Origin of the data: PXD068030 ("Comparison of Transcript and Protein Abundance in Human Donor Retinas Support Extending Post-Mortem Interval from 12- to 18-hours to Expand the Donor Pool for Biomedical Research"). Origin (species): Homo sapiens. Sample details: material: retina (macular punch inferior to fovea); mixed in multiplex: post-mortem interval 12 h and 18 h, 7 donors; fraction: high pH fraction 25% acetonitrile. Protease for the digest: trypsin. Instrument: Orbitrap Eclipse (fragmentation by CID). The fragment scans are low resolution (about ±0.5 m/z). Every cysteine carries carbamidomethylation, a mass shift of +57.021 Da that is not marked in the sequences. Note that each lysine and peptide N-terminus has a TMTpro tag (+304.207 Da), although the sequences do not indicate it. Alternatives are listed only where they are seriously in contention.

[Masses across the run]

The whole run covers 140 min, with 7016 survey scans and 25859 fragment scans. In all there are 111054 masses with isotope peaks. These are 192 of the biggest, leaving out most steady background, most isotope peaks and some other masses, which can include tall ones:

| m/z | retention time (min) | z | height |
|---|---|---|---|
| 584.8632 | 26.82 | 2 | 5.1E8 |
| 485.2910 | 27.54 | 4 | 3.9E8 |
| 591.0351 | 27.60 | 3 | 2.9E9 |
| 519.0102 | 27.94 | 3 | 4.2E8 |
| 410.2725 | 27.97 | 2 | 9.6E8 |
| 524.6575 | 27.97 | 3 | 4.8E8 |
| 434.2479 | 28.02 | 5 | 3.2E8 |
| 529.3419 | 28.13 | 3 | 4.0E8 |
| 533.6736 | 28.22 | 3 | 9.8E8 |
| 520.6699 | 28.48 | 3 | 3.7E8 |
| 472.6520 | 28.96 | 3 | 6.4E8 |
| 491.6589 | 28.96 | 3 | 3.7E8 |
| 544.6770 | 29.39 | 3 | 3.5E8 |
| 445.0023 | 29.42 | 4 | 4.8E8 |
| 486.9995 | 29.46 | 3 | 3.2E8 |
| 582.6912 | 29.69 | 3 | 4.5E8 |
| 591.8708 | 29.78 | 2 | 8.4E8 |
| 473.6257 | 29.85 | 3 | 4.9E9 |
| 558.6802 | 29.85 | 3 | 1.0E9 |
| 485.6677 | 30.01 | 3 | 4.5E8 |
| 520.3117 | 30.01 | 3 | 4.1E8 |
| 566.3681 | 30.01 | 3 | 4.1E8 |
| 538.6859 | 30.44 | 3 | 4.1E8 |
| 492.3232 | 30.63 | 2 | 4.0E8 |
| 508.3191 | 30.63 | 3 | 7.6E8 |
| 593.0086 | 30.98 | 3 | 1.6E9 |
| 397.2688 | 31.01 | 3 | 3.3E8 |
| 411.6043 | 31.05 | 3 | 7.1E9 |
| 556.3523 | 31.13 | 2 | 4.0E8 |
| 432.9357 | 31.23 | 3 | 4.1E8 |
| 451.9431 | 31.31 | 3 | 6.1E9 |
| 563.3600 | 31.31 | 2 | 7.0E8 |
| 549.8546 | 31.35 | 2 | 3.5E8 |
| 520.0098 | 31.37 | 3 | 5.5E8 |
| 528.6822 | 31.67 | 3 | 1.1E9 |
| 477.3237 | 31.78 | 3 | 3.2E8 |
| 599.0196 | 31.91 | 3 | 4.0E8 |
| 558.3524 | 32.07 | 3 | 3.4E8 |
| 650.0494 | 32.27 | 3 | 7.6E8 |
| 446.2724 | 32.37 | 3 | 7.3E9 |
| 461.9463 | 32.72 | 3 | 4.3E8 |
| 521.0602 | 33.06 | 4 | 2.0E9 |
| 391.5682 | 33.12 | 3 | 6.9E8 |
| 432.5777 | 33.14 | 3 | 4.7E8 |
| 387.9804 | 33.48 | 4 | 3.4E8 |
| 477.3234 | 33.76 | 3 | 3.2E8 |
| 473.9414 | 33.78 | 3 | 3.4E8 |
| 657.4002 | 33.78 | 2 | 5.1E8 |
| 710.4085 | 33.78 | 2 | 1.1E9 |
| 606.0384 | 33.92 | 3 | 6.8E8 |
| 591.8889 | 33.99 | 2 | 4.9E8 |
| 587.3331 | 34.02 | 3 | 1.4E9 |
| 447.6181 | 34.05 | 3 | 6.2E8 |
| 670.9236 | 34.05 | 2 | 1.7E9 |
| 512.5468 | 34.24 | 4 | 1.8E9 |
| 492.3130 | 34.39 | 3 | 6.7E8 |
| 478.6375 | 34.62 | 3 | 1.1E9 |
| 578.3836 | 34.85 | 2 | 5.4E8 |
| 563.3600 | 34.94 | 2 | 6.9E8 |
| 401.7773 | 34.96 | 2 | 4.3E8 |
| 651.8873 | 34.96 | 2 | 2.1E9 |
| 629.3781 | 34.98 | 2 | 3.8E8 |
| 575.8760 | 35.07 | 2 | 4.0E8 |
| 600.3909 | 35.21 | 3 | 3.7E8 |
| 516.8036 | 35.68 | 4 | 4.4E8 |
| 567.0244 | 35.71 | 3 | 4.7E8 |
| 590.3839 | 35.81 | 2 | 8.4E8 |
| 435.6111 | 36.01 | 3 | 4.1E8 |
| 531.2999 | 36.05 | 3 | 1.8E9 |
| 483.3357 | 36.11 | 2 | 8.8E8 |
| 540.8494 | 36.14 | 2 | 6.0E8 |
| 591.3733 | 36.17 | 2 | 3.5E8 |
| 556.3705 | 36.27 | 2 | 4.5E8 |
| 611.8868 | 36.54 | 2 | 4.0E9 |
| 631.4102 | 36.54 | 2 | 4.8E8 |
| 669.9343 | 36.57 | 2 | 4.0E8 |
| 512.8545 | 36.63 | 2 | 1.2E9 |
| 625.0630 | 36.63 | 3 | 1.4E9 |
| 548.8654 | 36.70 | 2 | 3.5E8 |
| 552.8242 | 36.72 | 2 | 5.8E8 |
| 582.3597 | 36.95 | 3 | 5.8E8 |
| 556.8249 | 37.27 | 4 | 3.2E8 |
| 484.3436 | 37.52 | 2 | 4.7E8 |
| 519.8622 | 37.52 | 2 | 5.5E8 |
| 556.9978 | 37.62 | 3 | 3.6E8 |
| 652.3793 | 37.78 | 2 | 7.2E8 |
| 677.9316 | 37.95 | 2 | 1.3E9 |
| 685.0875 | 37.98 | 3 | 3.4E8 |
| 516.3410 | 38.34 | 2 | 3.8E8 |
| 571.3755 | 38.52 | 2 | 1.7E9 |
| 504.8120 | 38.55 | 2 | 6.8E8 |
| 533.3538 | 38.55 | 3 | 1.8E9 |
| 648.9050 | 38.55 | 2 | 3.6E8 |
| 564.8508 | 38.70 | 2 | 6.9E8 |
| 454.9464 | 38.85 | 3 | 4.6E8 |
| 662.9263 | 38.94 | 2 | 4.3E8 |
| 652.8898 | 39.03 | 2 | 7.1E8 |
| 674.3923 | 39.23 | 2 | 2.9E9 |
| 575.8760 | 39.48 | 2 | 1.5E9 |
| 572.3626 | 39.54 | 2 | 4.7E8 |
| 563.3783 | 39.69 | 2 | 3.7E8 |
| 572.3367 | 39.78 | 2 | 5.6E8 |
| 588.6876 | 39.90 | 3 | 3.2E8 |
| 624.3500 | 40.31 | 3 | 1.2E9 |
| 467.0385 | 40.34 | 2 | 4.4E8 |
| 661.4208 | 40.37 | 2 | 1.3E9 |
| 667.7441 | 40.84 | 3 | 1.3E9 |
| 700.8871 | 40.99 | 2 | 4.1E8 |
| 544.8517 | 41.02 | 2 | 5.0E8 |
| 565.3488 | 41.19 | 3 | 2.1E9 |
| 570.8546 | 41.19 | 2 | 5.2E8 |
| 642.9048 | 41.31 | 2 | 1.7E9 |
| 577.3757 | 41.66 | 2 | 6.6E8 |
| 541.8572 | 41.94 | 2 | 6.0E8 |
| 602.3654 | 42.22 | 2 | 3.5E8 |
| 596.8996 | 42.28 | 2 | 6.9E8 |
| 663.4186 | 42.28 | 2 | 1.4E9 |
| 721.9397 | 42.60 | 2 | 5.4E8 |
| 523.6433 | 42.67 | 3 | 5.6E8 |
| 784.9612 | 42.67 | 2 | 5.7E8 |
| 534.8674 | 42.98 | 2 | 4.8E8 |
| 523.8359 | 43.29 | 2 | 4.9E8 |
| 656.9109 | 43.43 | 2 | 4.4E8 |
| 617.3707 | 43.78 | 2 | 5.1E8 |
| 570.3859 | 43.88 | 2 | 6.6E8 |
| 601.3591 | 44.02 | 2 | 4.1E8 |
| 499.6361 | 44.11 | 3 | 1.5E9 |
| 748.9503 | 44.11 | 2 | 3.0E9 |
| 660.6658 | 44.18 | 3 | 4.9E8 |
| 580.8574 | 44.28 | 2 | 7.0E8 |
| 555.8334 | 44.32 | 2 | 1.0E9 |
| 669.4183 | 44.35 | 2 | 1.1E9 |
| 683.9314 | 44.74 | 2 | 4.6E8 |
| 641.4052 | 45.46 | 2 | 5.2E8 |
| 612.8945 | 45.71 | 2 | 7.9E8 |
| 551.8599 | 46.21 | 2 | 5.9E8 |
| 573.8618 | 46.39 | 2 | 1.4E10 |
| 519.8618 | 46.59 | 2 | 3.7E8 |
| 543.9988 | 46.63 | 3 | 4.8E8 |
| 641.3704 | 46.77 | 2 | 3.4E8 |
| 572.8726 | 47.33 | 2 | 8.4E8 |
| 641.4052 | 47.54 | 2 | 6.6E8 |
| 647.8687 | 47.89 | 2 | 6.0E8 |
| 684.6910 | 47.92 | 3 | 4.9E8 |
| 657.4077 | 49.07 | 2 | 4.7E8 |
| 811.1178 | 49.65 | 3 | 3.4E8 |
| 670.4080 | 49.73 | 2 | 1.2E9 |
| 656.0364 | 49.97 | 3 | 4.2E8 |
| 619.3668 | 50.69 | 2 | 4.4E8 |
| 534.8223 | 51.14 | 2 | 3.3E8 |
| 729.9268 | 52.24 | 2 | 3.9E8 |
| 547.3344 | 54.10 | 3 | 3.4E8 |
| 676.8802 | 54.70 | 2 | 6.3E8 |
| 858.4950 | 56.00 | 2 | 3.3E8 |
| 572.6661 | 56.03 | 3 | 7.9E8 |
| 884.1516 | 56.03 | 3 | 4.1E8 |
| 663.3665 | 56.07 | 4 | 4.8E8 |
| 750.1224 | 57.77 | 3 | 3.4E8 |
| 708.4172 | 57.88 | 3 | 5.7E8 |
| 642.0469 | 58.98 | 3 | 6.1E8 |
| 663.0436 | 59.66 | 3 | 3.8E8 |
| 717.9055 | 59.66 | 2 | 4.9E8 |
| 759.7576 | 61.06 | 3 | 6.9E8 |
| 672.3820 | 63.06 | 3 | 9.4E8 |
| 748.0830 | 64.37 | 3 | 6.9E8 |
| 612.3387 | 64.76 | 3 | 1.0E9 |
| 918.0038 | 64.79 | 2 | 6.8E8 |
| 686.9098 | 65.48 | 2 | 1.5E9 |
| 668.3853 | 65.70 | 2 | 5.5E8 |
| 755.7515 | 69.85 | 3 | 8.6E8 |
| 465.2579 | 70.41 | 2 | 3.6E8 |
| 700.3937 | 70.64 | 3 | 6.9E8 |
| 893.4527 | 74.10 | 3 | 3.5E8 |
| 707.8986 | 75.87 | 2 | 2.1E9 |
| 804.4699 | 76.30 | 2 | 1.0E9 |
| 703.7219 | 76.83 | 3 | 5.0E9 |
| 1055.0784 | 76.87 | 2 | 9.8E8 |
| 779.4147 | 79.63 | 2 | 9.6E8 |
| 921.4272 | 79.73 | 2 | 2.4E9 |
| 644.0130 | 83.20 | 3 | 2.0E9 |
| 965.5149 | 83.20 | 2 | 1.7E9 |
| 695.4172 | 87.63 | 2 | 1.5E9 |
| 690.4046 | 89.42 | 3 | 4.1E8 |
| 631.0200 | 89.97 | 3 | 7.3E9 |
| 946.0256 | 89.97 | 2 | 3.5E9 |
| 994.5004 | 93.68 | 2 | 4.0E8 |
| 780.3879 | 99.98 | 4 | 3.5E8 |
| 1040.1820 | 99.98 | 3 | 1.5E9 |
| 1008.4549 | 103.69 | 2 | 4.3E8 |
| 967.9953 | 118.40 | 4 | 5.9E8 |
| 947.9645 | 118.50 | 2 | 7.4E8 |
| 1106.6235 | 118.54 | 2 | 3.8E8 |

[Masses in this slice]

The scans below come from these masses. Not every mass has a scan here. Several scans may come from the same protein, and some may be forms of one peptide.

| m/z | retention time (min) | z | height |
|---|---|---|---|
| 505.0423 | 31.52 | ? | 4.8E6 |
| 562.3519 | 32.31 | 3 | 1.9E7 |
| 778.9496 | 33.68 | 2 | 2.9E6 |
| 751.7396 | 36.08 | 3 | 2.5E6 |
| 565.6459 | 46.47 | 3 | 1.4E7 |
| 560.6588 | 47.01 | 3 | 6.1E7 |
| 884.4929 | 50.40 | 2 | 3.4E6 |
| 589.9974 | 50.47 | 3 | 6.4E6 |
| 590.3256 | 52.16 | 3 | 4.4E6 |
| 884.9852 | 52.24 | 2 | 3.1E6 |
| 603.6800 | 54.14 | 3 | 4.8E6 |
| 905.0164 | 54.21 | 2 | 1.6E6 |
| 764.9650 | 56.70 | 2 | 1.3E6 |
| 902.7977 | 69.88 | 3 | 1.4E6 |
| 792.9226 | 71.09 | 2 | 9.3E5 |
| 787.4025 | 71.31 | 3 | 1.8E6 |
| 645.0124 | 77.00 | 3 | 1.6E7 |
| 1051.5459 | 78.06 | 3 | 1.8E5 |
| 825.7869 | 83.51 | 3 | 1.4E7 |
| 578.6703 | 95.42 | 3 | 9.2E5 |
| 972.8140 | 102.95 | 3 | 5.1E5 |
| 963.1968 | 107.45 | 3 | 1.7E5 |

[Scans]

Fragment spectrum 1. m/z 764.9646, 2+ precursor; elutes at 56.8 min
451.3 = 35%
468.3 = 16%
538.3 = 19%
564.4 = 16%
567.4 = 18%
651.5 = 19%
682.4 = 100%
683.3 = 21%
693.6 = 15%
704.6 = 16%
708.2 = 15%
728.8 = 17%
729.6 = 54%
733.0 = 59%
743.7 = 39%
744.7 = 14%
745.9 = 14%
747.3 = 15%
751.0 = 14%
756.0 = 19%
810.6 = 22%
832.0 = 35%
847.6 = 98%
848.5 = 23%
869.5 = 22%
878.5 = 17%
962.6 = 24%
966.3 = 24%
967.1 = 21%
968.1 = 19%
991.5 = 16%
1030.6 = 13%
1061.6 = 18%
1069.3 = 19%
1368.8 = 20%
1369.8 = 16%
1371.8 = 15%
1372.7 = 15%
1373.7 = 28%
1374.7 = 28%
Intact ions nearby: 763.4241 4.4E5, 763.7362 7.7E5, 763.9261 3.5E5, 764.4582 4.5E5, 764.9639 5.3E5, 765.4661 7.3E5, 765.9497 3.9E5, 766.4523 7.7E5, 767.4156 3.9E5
Interpretation: YVDPVISK
Confidence: very high
Protein: Ensconsin (MAP7, Q14244)
Peak assignments:
451.3: y1+
538.3: y2+
651.5: y3+
847.6: y5+
962.6: y6+
1061.6: y7+
468.3: b1+
567.4: b2+
682.4: b3+
878.5: b5+
991.5: b6+
756.0: precursor-H2O++
683.3: b3+ isotope
848.5: y5+ isotope

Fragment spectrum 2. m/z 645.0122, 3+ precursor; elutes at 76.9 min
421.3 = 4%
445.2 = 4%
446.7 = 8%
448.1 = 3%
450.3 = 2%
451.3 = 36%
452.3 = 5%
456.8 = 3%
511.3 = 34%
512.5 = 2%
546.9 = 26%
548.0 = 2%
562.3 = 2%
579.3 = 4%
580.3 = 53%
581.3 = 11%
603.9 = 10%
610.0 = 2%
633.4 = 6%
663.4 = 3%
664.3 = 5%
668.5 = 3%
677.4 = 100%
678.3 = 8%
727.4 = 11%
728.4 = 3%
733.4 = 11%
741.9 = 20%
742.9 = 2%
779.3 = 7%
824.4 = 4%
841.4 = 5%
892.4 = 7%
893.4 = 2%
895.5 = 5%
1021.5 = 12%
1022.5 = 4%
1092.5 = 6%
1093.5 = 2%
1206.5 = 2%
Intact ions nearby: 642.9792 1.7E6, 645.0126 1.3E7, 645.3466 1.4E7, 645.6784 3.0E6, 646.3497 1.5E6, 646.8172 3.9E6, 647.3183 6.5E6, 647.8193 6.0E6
Interpretation: DMIDLEANFEK
Confidence: very high
Protein: V-type proton ATPase 116 kDa subunit a 1 (ATP6V0A1, Q93050)
Peak assignments:
451.3: y1+
580.3: y2+
727.4: y3+
841.4: y4+
421.3: y4++
456.8: y5++
664.3: b3+
779.3: b4+
892.4: b5+
446.7: b5++
1021.5: b6+
511.3: b6++
1092.5: b7+
546.9: b7++
1206.5: b8+
603.9: b8++
677.4: b9++
741.9: b10++
562.3: y2-H2O+
824.4: y4-NH3+
895.5: y5-NH3+
668.5: b9-H2O++
452.3: y1+ isotope
581.3: y2+ isotope
728.4: y3+ isotope
893.4: b5+ isotope
1022.5: b6+ isotope
1093.5: b7+ isotope

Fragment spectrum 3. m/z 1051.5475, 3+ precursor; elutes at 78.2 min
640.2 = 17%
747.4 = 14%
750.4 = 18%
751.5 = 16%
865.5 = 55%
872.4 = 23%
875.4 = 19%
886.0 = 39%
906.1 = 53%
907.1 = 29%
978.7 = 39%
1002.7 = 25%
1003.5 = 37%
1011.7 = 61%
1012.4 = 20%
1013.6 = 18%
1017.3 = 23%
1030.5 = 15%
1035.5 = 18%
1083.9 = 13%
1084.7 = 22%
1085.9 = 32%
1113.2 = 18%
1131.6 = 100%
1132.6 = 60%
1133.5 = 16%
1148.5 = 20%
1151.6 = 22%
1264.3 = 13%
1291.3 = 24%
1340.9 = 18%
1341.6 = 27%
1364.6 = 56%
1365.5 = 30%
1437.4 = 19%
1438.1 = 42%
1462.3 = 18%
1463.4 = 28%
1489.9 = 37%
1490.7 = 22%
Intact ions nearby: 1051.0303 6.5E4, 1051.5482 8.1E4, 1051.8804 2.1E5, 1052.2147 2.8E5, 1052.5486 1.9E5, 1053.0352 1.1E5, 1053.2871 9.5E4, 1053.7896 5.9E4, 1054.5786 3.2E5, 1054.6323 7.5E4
Interpretation: VTELQQQPLCTSVN(deam)TIYDNAVQGLR
Confidence: moderate
Protein: Leucine-rich repeat-containing protein 59 (LRRC59, Q96AG4), if the peptide is right
Peak assignments:
872.4: y8+
1035.5: y9+
1148.5: y10+
1364.6: y12+
906.1: y16++
1011.7: y18++
747.4: b4+
875.4: b5+
1003.5: b6+
1131.6: b7+
1341.6: b9+
1291.3: b20++
1340.9: b21++
1489.9: b24++
886.0: b13-H2O++
1132.6: b7+ isotope
1365.5: y12+ isotope

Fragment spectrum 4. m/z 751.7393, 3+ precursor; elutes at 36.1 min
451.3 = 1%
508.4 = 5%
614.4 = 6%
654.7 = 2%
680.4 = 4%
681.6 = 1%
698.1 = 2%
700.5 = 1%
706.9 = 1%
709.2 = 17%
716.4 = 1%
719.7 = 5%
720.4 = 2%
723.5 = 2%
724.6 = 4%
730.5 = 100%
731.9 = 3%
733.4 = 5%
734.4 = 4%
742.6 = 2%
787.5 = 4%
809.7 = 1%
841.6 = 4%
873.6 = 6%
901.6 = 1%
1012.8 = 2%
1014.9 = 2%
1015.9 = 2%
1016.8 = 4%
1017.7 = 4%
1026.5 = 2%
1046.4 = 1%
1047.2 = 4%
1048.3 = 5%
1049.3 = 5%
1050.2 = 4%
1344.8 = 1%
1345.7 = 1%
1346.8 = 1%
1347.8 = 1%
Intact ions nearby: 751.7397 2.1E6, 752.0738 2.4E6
Interpretation: M(ox)LM(ox)AAGDKDGDGK
Confidence: high
Protein: Parvalbumin alpha (PVALB, P20472)
Peak assignments:
508.4: y2+
680.4: y4+
614.4: y6++
1026.5: b7+
787.5: b9++
873.6: b11++
681.6: y4+ isotope

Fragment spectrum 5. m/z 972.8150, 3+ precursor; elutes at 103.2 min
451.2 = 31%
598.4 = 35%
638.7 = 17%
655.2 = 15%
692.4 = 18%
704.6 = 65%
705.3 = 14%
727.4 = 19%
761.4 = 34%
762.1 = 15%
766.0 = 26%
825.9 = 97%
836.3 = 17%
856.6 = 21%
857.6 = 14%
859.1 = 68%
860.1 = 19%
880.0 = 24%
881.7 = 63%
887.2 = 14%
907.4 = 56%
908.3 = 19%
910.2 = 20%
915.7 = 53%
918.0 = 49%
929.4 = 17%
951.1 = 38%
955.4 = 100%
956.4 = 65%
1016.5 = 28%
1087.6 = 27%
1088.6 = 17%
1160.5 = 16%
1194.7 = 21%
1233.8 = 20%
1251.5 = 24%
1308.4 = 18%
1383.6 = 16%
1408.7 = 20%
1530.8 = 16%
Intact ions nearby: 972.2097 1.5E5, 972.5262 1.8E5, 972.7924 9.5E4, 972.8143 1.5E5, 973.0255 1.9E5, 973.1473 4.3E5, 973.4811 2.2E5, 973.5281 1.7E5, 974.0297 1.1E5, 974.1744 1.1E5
Interpretation: TEFSEENLEFWLACEEFK
Confidence: high
Protein: Regulator of G-protein signaling 8 (RGS8, P57771) (or a close relative)
Peak assignments:
451.2: y1+
598.4: y2+
727.4: y3+
856.6: y4+
1016.5: y5+
1087.6: y6+
1383.6: b9+
692.4: b9++
1530.8: b10+
766.0: b10++
859.1: b11++
915.7: b12++
951.1: b13++
1233.8: b17++
857.6: y4+ isotope
1088.6: y6+ isotope

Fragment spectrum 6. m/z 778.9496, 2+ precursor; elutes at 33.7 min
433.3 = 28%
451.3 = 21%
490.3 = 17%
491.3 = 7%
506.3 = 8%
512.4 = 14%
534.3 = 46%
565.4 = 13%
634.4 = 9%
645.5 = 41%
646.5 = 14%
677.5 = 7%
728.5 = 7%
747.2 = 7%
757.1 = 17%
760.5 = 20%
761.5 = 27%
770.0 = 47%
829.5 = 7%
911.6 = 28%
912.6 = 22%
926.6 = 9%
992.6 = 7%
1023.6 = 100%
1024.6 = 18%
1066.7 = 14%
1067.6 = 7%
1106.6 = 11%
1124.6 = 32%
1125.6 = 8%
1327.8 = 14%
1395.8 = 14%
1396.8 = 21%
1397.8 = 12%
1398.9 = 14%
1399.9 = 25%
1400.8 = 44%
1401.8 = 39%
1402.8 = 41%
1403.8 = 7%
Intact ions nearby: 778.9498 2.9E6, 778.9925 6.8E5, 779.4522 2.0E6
Interpretation: QTPPTYNK
Confidence: very high
Protein: V-type proton ATPase 116 kDa subunit a 1 (ATP6V0A1, Q93050)
Peak assignments:
451.3: y1+
565.4: y2+
926.6: y5+
1023.6: y6+
512.4: y6++
1124.6: y7+
433.3: b1+
534.3: b2+
992.6: b6+
506.3: a2+
1106.6: b7+ or y7-H2O+
770.0: precursor-H2O++
1024.6: y6+ isotope
1125.6: y7+ isotope

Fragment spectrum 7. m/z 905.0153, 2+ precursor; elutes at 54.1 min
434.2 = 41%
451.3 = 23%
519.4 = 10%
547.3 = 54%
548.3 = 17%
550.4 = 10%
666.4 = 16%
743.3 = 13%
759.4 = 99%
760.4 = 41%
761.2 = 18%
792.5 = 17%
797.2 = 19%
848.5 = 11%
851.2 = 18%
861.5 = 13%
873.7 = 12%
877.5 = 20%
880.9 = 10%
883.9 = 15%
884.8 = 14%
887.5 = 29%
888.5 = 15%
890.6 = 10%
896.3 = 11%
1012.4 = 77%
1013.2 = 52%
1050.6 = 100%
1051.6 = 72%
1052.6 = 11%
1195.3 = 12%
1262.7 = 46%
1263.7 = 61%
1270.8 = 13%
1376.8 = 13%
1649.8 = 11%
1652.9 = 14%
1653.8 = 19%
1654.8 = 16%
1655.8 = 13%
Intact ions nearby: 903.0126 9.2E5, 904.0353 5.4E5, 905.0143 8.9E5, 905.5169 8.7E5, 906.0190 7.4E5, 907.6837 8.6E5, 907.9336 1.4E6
Interpretation: EIPDPSSINTK
Confidence: very high
Protein: Plasma membrane calcium-transporting ATPase 2 (ATP2B2, Q01814)
Peak assignments:
451.3: y1+
666.4: y3+
1050.6: y7+
1262.7: y9+
434.2: b1+
547.3: b2+
759.4: b4+
848.5: y5-H2O+
519.4: a2+
896.3: precursor-H2O++
548.3: b2+ isotope
760.4: b4+ isotope
1051.6: y7+ isotope

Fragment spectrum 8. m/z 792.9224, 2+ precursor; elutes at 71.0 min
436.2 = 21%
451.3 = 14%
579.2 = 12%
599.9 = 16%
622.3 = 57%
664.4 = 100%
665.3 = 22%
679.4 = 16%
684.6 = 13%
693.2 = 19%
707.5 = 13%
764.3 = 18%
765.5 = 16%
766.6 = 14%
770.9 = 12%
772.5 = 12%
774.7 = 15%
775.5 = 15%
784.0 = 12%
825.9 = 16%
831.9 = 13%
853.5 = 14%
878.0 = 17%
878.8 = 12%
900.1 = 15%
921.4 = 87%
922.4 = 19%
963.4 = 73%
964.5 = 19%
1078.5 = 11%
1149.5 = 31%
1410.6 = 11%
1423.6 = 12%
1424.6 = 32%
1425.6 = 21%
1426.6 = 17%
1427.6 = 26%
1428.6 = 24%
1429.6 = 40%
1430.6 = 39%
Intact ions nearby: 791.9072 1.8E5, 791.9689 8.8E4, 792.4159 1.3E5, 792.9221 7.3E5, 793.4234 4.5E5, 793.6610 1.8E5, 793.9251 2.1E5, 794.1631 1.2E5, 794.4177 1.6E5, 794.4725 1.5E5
Interpretation: MADALDNYVIR
Confidence: very high
Protein: Propionyl-CoA carboxylase alpha chain, mitochondrial (PCCA, P05165)
Peak assignments:
664.4: y5+
963.4: y8+
1078.5: y9+
1149.5: y10+
436.2: b1+
622.3: b3+
693.2: b4+
921.4: b6+
1410.6: b10+
784.0: precursor-H2O++
922.4: b6+ isotope
964.5: y8+ isotope

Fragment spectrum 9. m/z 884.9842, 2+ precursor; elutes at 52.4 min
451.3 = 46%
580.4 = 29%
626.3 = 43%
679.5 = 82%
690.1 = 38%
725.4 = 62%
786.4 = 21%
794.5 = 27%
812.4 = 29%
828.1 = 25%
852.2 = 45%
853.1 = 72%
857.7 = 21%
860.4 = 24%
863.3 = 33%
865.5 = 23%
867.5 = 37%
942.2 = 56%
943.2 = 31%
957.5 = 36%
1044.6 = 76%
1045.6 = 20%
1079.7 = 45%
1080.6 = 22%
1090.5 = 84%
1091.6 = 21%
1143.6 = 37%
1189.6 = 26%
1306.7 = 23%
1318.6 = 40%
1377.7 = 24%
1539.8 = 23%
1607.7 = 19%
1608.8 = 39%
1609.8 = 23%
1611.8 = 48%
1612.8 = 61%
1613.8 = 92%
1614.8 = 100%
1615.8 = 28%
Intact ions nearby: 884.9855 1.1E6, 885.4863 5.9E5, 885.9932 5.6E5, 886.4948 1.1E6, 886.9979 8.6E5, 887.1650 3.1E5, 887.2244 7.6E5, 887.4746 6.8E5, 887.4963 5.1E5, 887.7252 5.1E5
Interpretation: SAYVSYDVQ(deam)K
Confidence: very high
Protein: Transmembrane protein 106B (TMEM106B, Q9NUM4)
Peak assignments:
451.3: y1+
580.4: y2+
679.5: y3+
794.5: y4+
957.5: y5+
1044.6: y6+
1143.6: y7+
1306.7: y8+
1377.7: y9+
626.3: b3+
725.4: b4+
812.4: b5+
1090.5: b7+
1189.6: b8+
1318.6: b9+
1045.6: y6+ isotope
1091.6: b7+ isotope

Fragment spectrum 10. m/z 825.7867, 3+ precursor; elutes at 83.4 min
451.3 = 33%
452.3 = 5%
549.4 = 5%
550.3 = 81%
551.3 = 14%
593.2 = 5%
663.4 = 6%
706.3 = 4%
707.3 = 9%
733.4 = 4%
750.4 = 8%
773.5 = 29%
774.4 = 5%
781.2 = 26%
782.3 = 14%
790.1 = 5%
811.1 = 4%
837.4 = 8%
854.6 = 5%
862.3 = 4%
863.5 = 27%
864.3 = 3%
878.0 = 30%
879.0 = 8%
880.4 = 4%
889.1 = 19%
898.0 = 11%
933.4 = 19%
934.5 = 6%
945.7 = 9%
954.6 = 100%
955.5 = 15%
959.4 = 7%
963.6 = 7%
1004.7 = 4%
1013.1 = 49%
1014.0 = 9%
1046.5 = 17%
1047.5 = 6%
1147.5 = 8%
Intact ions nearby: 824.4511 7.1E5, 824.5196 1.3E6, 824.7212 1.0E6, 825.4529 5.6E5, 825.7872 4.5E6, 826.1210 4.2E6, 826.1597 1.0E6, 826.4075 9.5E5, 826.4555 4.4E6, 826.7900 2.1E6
Interpretation: EASDIILTDDNFSSIVK
Confidence: very high
Protein: Plasma membrane calcium-transporting ATPase 2 (ATP2B2, Q01814)
Peak assignments:
451.3: y1+
550.3: y2+
663.4: y3+
750.4: y4+
837.4: y5+
707.3: b4+
933.4: b6+
1046.5: b7+
1147.5: b8+
863.5: b13++
963.6: b15++
1013.1: b16++
733.4: y4-NH3+
898.0: b14-H2O++
954.6: b15-H2O++
452.3: y1+ isotope
551.3: y2+ isotope
934.5: b6+ isotope
1047.5: b7+ isotope

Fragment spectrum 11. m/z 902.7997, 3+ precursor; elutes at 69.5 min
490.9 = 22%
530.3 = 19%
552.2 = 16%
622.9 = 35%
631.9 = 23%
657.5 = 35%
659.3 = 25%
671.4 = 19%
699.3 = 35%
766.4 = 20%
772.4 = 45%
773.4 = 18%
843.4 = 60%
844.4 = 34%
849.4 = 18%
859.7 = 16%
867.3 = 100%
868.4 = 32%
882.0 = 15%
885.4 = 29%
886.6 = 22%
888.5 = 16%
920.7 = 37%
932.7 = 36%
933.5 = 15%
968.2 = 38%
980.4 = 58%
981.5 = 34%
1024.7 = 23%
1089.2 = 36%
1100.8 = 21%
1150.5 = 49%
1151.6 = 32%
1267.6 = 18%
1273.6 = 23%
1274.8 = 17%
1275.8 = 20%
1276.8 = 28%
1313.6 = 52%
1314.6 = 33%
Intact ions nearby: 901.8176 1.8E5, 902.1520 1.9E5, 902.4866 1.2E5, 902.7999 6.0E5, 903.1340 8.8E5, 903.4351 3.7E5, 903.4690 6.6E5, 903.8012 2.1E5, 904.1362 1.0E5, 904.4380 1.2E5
Interpretation: SDVCTPGGTTIYGLHALEQGGLR
Confidence: high
Protein: Pyrroline-5-carboxylate reductase 3 (PYCR3, Q53H96)
Peak assignments:
530.3: y5+
659.3: y6+
772.4: y7+
843.4: y8+
980.4: y9+
490.9: y9++
1150.5: y11+
1313.6: y12+
657.5: y12++
920.7: y18++
1100.8: y21++
766.4: b4+
867.3: b5+
932.7: b15++
968.2: b16++
1024.7: b17++
1089.2: b18++
849.4: b5-H2O+
773.4: y7+ isotope
844.4: y8+ isotope
868.4: b5+ isotope
981.5: y9+ isotope
1151.6: y11+ isotope
1314.6: y12+ isotope

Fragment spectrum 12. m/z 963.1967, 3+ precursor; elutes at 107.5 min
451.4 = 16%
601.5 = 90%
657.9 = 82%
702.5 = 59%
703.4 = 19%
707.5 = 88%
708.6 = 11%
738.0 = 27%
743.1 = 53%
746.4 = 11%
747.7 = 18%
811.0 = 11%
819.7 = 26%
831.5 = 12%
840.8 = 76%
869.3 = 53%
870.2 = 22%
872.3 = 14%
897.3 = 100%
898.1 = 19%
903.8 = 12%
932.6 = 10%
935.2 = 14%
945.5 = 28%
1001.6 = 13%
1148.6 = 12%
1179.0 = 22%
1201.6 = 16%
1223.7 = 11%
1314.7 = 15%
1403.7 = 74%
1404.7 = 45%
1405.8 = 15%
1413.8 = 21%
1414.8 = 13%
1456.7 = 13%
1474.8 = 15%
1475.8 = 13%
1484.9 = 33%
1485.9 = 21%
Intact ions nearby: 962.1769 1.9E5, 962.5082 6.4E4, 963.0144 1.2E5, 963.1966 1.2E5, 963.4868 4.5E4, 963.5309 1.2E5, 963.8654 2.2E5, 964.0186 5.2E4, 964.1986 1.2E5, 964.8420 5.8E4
Interpretation: IN(deam)NVIDNLIVAPGTFEVQIEEVR
Confidence: low
Lower-ranked matches: INN(deam)VIDNLIVAPGTFEVQIEEVR (very low)
These differ only in where the modification sits.
Protein: Interleukin enhancer-binding factor 2 (ILF2, Q12905)
Peak assignments under the best match:
1001.6: y8+
1148.6: y9+
1403.7: y12+
702.5: y12++
1474.8: y13+
738.0: y13++
746.4: b4+
1201.6: b8+
601.5: b8++
1314.7: b9+
657.9: b9++
1413.8: b10+
707.5: b10++
1484.9: b11+
743.1: b11++
1179.0: b19++
811.0: b13-H2O++
935.2: b15-H2O++
831.5: a5+
1404.7: y12+ isotope
1414.8: b10+ isotope
1475.8: y13+ isotope
1485.9: b11+ isotope

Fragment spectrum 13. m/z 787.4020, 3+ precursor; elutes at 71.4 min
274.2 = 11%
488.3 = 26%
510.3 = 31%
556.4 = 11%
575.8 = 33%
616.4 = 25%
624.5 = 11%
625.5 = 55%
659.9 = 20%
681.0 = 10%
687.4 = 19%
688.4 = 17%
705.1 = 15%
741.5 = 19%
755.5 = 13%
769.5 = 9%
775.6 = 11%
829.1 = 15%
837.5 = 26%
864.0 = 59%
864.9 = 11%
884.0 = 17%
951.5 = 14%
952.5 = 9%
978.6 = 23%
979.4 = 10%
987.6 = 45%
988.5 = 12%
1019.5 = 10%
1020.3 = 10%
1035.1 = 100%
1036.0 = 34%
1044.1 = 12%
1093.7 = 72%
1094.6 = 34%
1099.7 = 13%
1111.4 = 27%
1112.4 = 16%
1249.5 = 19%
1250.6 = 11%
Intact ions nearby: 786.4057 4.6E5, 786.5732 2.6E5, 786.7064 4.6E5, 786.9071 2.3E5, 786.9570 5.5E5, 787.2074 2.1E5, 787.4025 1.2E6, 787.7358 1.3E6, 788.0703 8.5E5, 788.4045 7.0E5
Interpretation: TLEQQDMVCYTAQTLVR
Confidence: high
Protein: Interleukin enhancer-binding factor 2 (ILF2, Q12905)
Peak assignments:
274.2: y2+
488.3: y4+
616.4: y5+
687.4: y6+
951.5: y8+
1111.4: y9+
556.4: y9++
1019.5: b6+
510.3: b6++
575.8: b7++
1249.5: b8+
625.5: b8++
837.5: b11++
987.6: b14++
1044.1: b15++
1093.7: b16++
864.0: b12-H2O++
1035.1: b15-H2O++
952.5: y8+ isotope
1112.4: y9+ isotope
1250.6: b8+ isotope

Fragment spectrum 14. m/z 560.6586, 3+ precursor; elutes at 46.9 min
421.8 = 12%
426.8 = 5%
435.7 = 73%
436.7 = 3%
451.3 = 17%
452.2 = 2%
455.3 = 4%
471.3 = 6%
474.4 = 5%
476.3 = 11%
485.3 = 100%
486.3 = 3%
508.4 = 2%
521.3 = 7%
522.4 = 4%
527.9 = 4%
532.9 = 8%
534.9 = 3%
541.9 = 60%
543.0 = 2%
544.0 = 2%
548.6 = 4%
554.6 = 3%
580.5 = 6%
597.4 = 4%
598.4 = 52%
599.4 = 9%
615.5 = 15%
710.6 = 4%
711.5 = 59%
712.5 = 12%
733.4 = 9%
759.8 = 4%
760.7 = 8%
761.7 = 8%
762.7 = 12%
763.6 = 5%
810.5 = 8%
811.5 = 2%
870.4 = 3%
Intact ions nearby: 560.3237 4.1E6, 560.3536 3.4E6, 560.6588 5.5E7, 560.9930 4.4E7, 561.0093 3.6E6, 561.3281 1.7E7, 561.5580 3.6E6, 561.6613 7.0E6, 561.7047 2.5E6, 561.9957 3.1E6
Interpretation: SEPN(deam)HVIFK
Confidence: high
Protein: S-arrestin (SAG, P10523)
Peak assignments:
451.3: y1+
598.4: y2+
711.5: y3+
810.5: y4+
474.4: y5++
521.3: b2+
733.4: b4+
870.4: b5+
435.7: b5++
485.3: b6++
541.9: b7++
615.5: b8++
476.3: b6-H2O++
452.2: y1+ isotope
599.4: y2+ isotope
712.5: y3+ isotope
811.5: y4+ isotope

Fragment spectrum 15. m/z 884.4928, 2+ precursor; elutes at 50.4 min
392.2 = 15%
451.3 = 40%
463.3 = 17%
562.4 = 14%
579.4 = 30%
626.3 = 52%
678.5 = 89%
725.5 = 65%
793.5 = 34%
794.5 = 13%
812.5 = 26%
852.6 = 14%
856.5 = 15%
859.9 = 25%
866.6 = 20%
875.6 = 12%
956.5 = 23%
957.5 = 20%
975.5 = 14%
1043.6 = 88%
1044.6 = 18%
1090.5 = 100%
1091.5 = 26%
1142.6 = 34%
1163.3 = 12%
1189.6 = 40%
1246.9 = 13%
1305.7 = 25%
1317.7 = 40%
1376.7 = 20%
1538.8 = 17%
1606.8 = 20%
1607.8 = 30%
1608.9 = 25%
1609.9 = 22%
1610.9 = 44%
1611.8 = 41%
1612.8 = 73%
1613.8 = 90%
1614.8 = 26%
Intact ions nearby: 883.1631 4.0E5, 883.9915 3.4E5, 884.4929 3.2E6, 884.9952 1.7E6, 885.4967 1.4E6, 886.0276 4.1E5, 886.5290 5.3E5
Against scan 9, the neutral mass is about 0.98 Da lighter. The peaks in common include scan 9's b3+, b4+, b5+, b7+, b8+ and y1+.
Interpretation: SAYVSYDVQK
Confidence: very high
Protein: Transmembrane protein 106B (TMEM106B, Q9NUM4)
Peak assignments:
451.3: y1+
579.4: y2+
678.5: y3+
793.5: y4+
956.5: y5+
1043.6: y6+
1142.6: y7+
1305.7: y8+
1376.7: y9+
392.2: b1+
463.3: b2+
626.3: b3+
725.5: b4+
812.5: b5+
975.5: b6+
1090.5: b7+
1189.6: b8+
1317.7: b9+
562.4: y2-NH3+
875.6: precursor-H2O++
794.5: y4+ isotope
1044.6: y6+ isotope
1091.5: b7+ isotope

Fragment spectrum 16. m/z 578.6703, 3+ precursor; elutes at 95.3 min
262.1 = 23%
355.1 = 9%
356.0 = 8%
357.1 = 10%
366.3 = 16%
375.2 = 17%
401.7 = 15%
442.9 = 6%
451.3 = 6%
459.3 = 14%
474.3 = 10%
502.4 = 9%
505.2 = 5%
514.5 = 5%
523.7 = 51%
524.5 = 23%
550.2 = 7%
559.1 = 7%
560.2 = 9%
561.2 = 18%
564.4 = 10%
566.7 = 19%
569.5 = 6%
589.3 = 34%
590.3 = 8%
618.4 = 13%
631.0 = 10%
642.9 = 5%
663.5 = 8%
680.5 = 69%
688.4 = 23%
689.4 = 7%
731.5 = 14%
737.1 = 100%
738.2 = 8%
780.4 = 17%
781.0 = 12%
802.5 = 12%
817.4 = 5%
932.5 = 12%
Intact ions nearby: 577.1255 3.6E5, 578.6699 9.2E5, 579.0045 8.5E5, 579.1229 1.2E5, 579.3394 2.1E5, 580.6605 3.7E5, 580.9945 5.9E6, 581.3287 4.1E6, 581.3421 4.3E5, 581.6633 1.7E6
Interpretation: LSLLADEVDVLSR
Confidence: very high
Protein: Myotubularin-related protein 10 (MTMR10, Q9NXD2)
Peak assignments:
262.1: y2+
375.2: y3+
474.3: y4+
589.3: y5+
688.4: y6+
817.4: y7+
932.5: y8+
502.4: y9++
559.1: y10++
505.2: b2+
618.4: b3+
731.5: b4+
366.3: b4++
802.5: b5+
459.3: b6++
523.7: b7++
631.0: b9++
680.5: b10++
737.1: b11++
780.4: b12++
564.4: b8-H2O++
590.3: y5+ isotope
689.4: y6+ isotope

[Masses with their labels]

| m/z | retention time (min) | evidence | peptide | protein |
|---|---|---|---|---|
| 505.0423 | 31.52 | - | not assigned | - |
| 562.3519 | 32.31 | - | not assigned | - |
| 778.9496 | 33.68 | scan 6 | QTPPTYNK | ATP6V0A1 |
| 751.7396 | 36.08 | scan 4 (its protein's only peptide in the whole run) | M(ox)LM(ox)AAGDKDGDGK | PVALB (rests on one peptide) |
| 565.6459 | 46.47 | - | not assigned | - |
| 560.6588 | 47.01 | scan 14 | SEPN(deam)HVIFK | SAG |
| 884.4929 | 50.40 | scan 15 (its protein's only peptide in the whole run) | SAYVSYDVQK | TMEM106B (rests on one peptide) |
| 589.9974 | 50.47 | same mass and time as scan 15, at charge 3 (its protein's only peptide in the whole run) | SAYVSYDVQK | TMEM106B (rests on one peptide) |
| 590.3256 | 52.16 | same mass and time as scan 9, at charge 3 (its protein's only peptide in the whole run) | SAYVSYDVQ(deam)K | TMEM106B (rests on one peptide) |
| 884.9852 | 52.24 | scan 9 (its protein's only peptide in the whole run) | SAYVSYDVQ(deam)K | TMEM106B (rests on one peptide) |
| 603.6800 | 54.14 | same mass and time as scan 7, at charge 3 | EIPDPSSINTK | ATP2B2 |
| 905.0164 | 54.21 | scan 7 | EIPDPSSINTK | ATP2B2 |
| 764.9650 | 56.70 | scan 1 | YVDPVISK | MAP7 |
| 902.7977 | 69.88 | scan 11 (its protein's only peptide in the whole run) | SDVCTPGGTTIYGLHALEQGGLR | PYCR3 (rests on one peptide) |
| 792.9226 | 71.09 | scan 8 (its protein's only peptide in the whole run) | MADALDNYVIR | PCCA (rests on one peptide) |
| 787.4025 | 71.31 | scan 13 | TLEQQDMVCYTAQTLVR | ILF2 |
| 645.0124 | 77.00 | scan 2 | DMIDLEANFEK | ATP6V0A1 |
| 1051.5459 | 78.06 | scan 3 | VTELQQQPLCTSVN(deam)TIYDNAVQGLR (uncertain) | LRRC59, if the peptide is right |
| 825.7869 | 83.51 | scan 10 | EASDIILTDDNFSSIVK | ATP2B2 |
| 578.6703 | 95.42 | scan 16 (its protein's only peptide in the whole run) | LSLLADEVDVLSR | MTMR10 (rests on one peptide) |
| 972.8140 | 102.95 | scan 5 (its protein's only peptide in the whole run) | TEFSEENLEFWLACEEFK | RGS8 (or a close relative) (rests on one peptide) |
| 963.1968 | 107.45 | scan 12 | IN(deam)NVIDNLIVAPGTFEVQIEEVR (site uncertain) | ILF2 |

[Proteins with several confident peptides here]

- Scans 2 and 6: 2 peptides of V-type proton ATPase 116 kDa subunit a 1 (ATP6V0A1, Q93050). These scans cover residues 93-103 and 359-366 of its 837 residues.
- Scans 7 and 10: 2 peptides of Plasma membrane calcium-transporting ATPase 2 (ATP2B2, Q01814). These scans cover residues 523-533 and 847-863 of its 1243 residues.
- Scans 12 and 13: 2 peptides of Interleukin enhancer-binding factor 2 (ILF2, Q12905). These scans cover residues 81-103 and 303-319 of its 390 residues.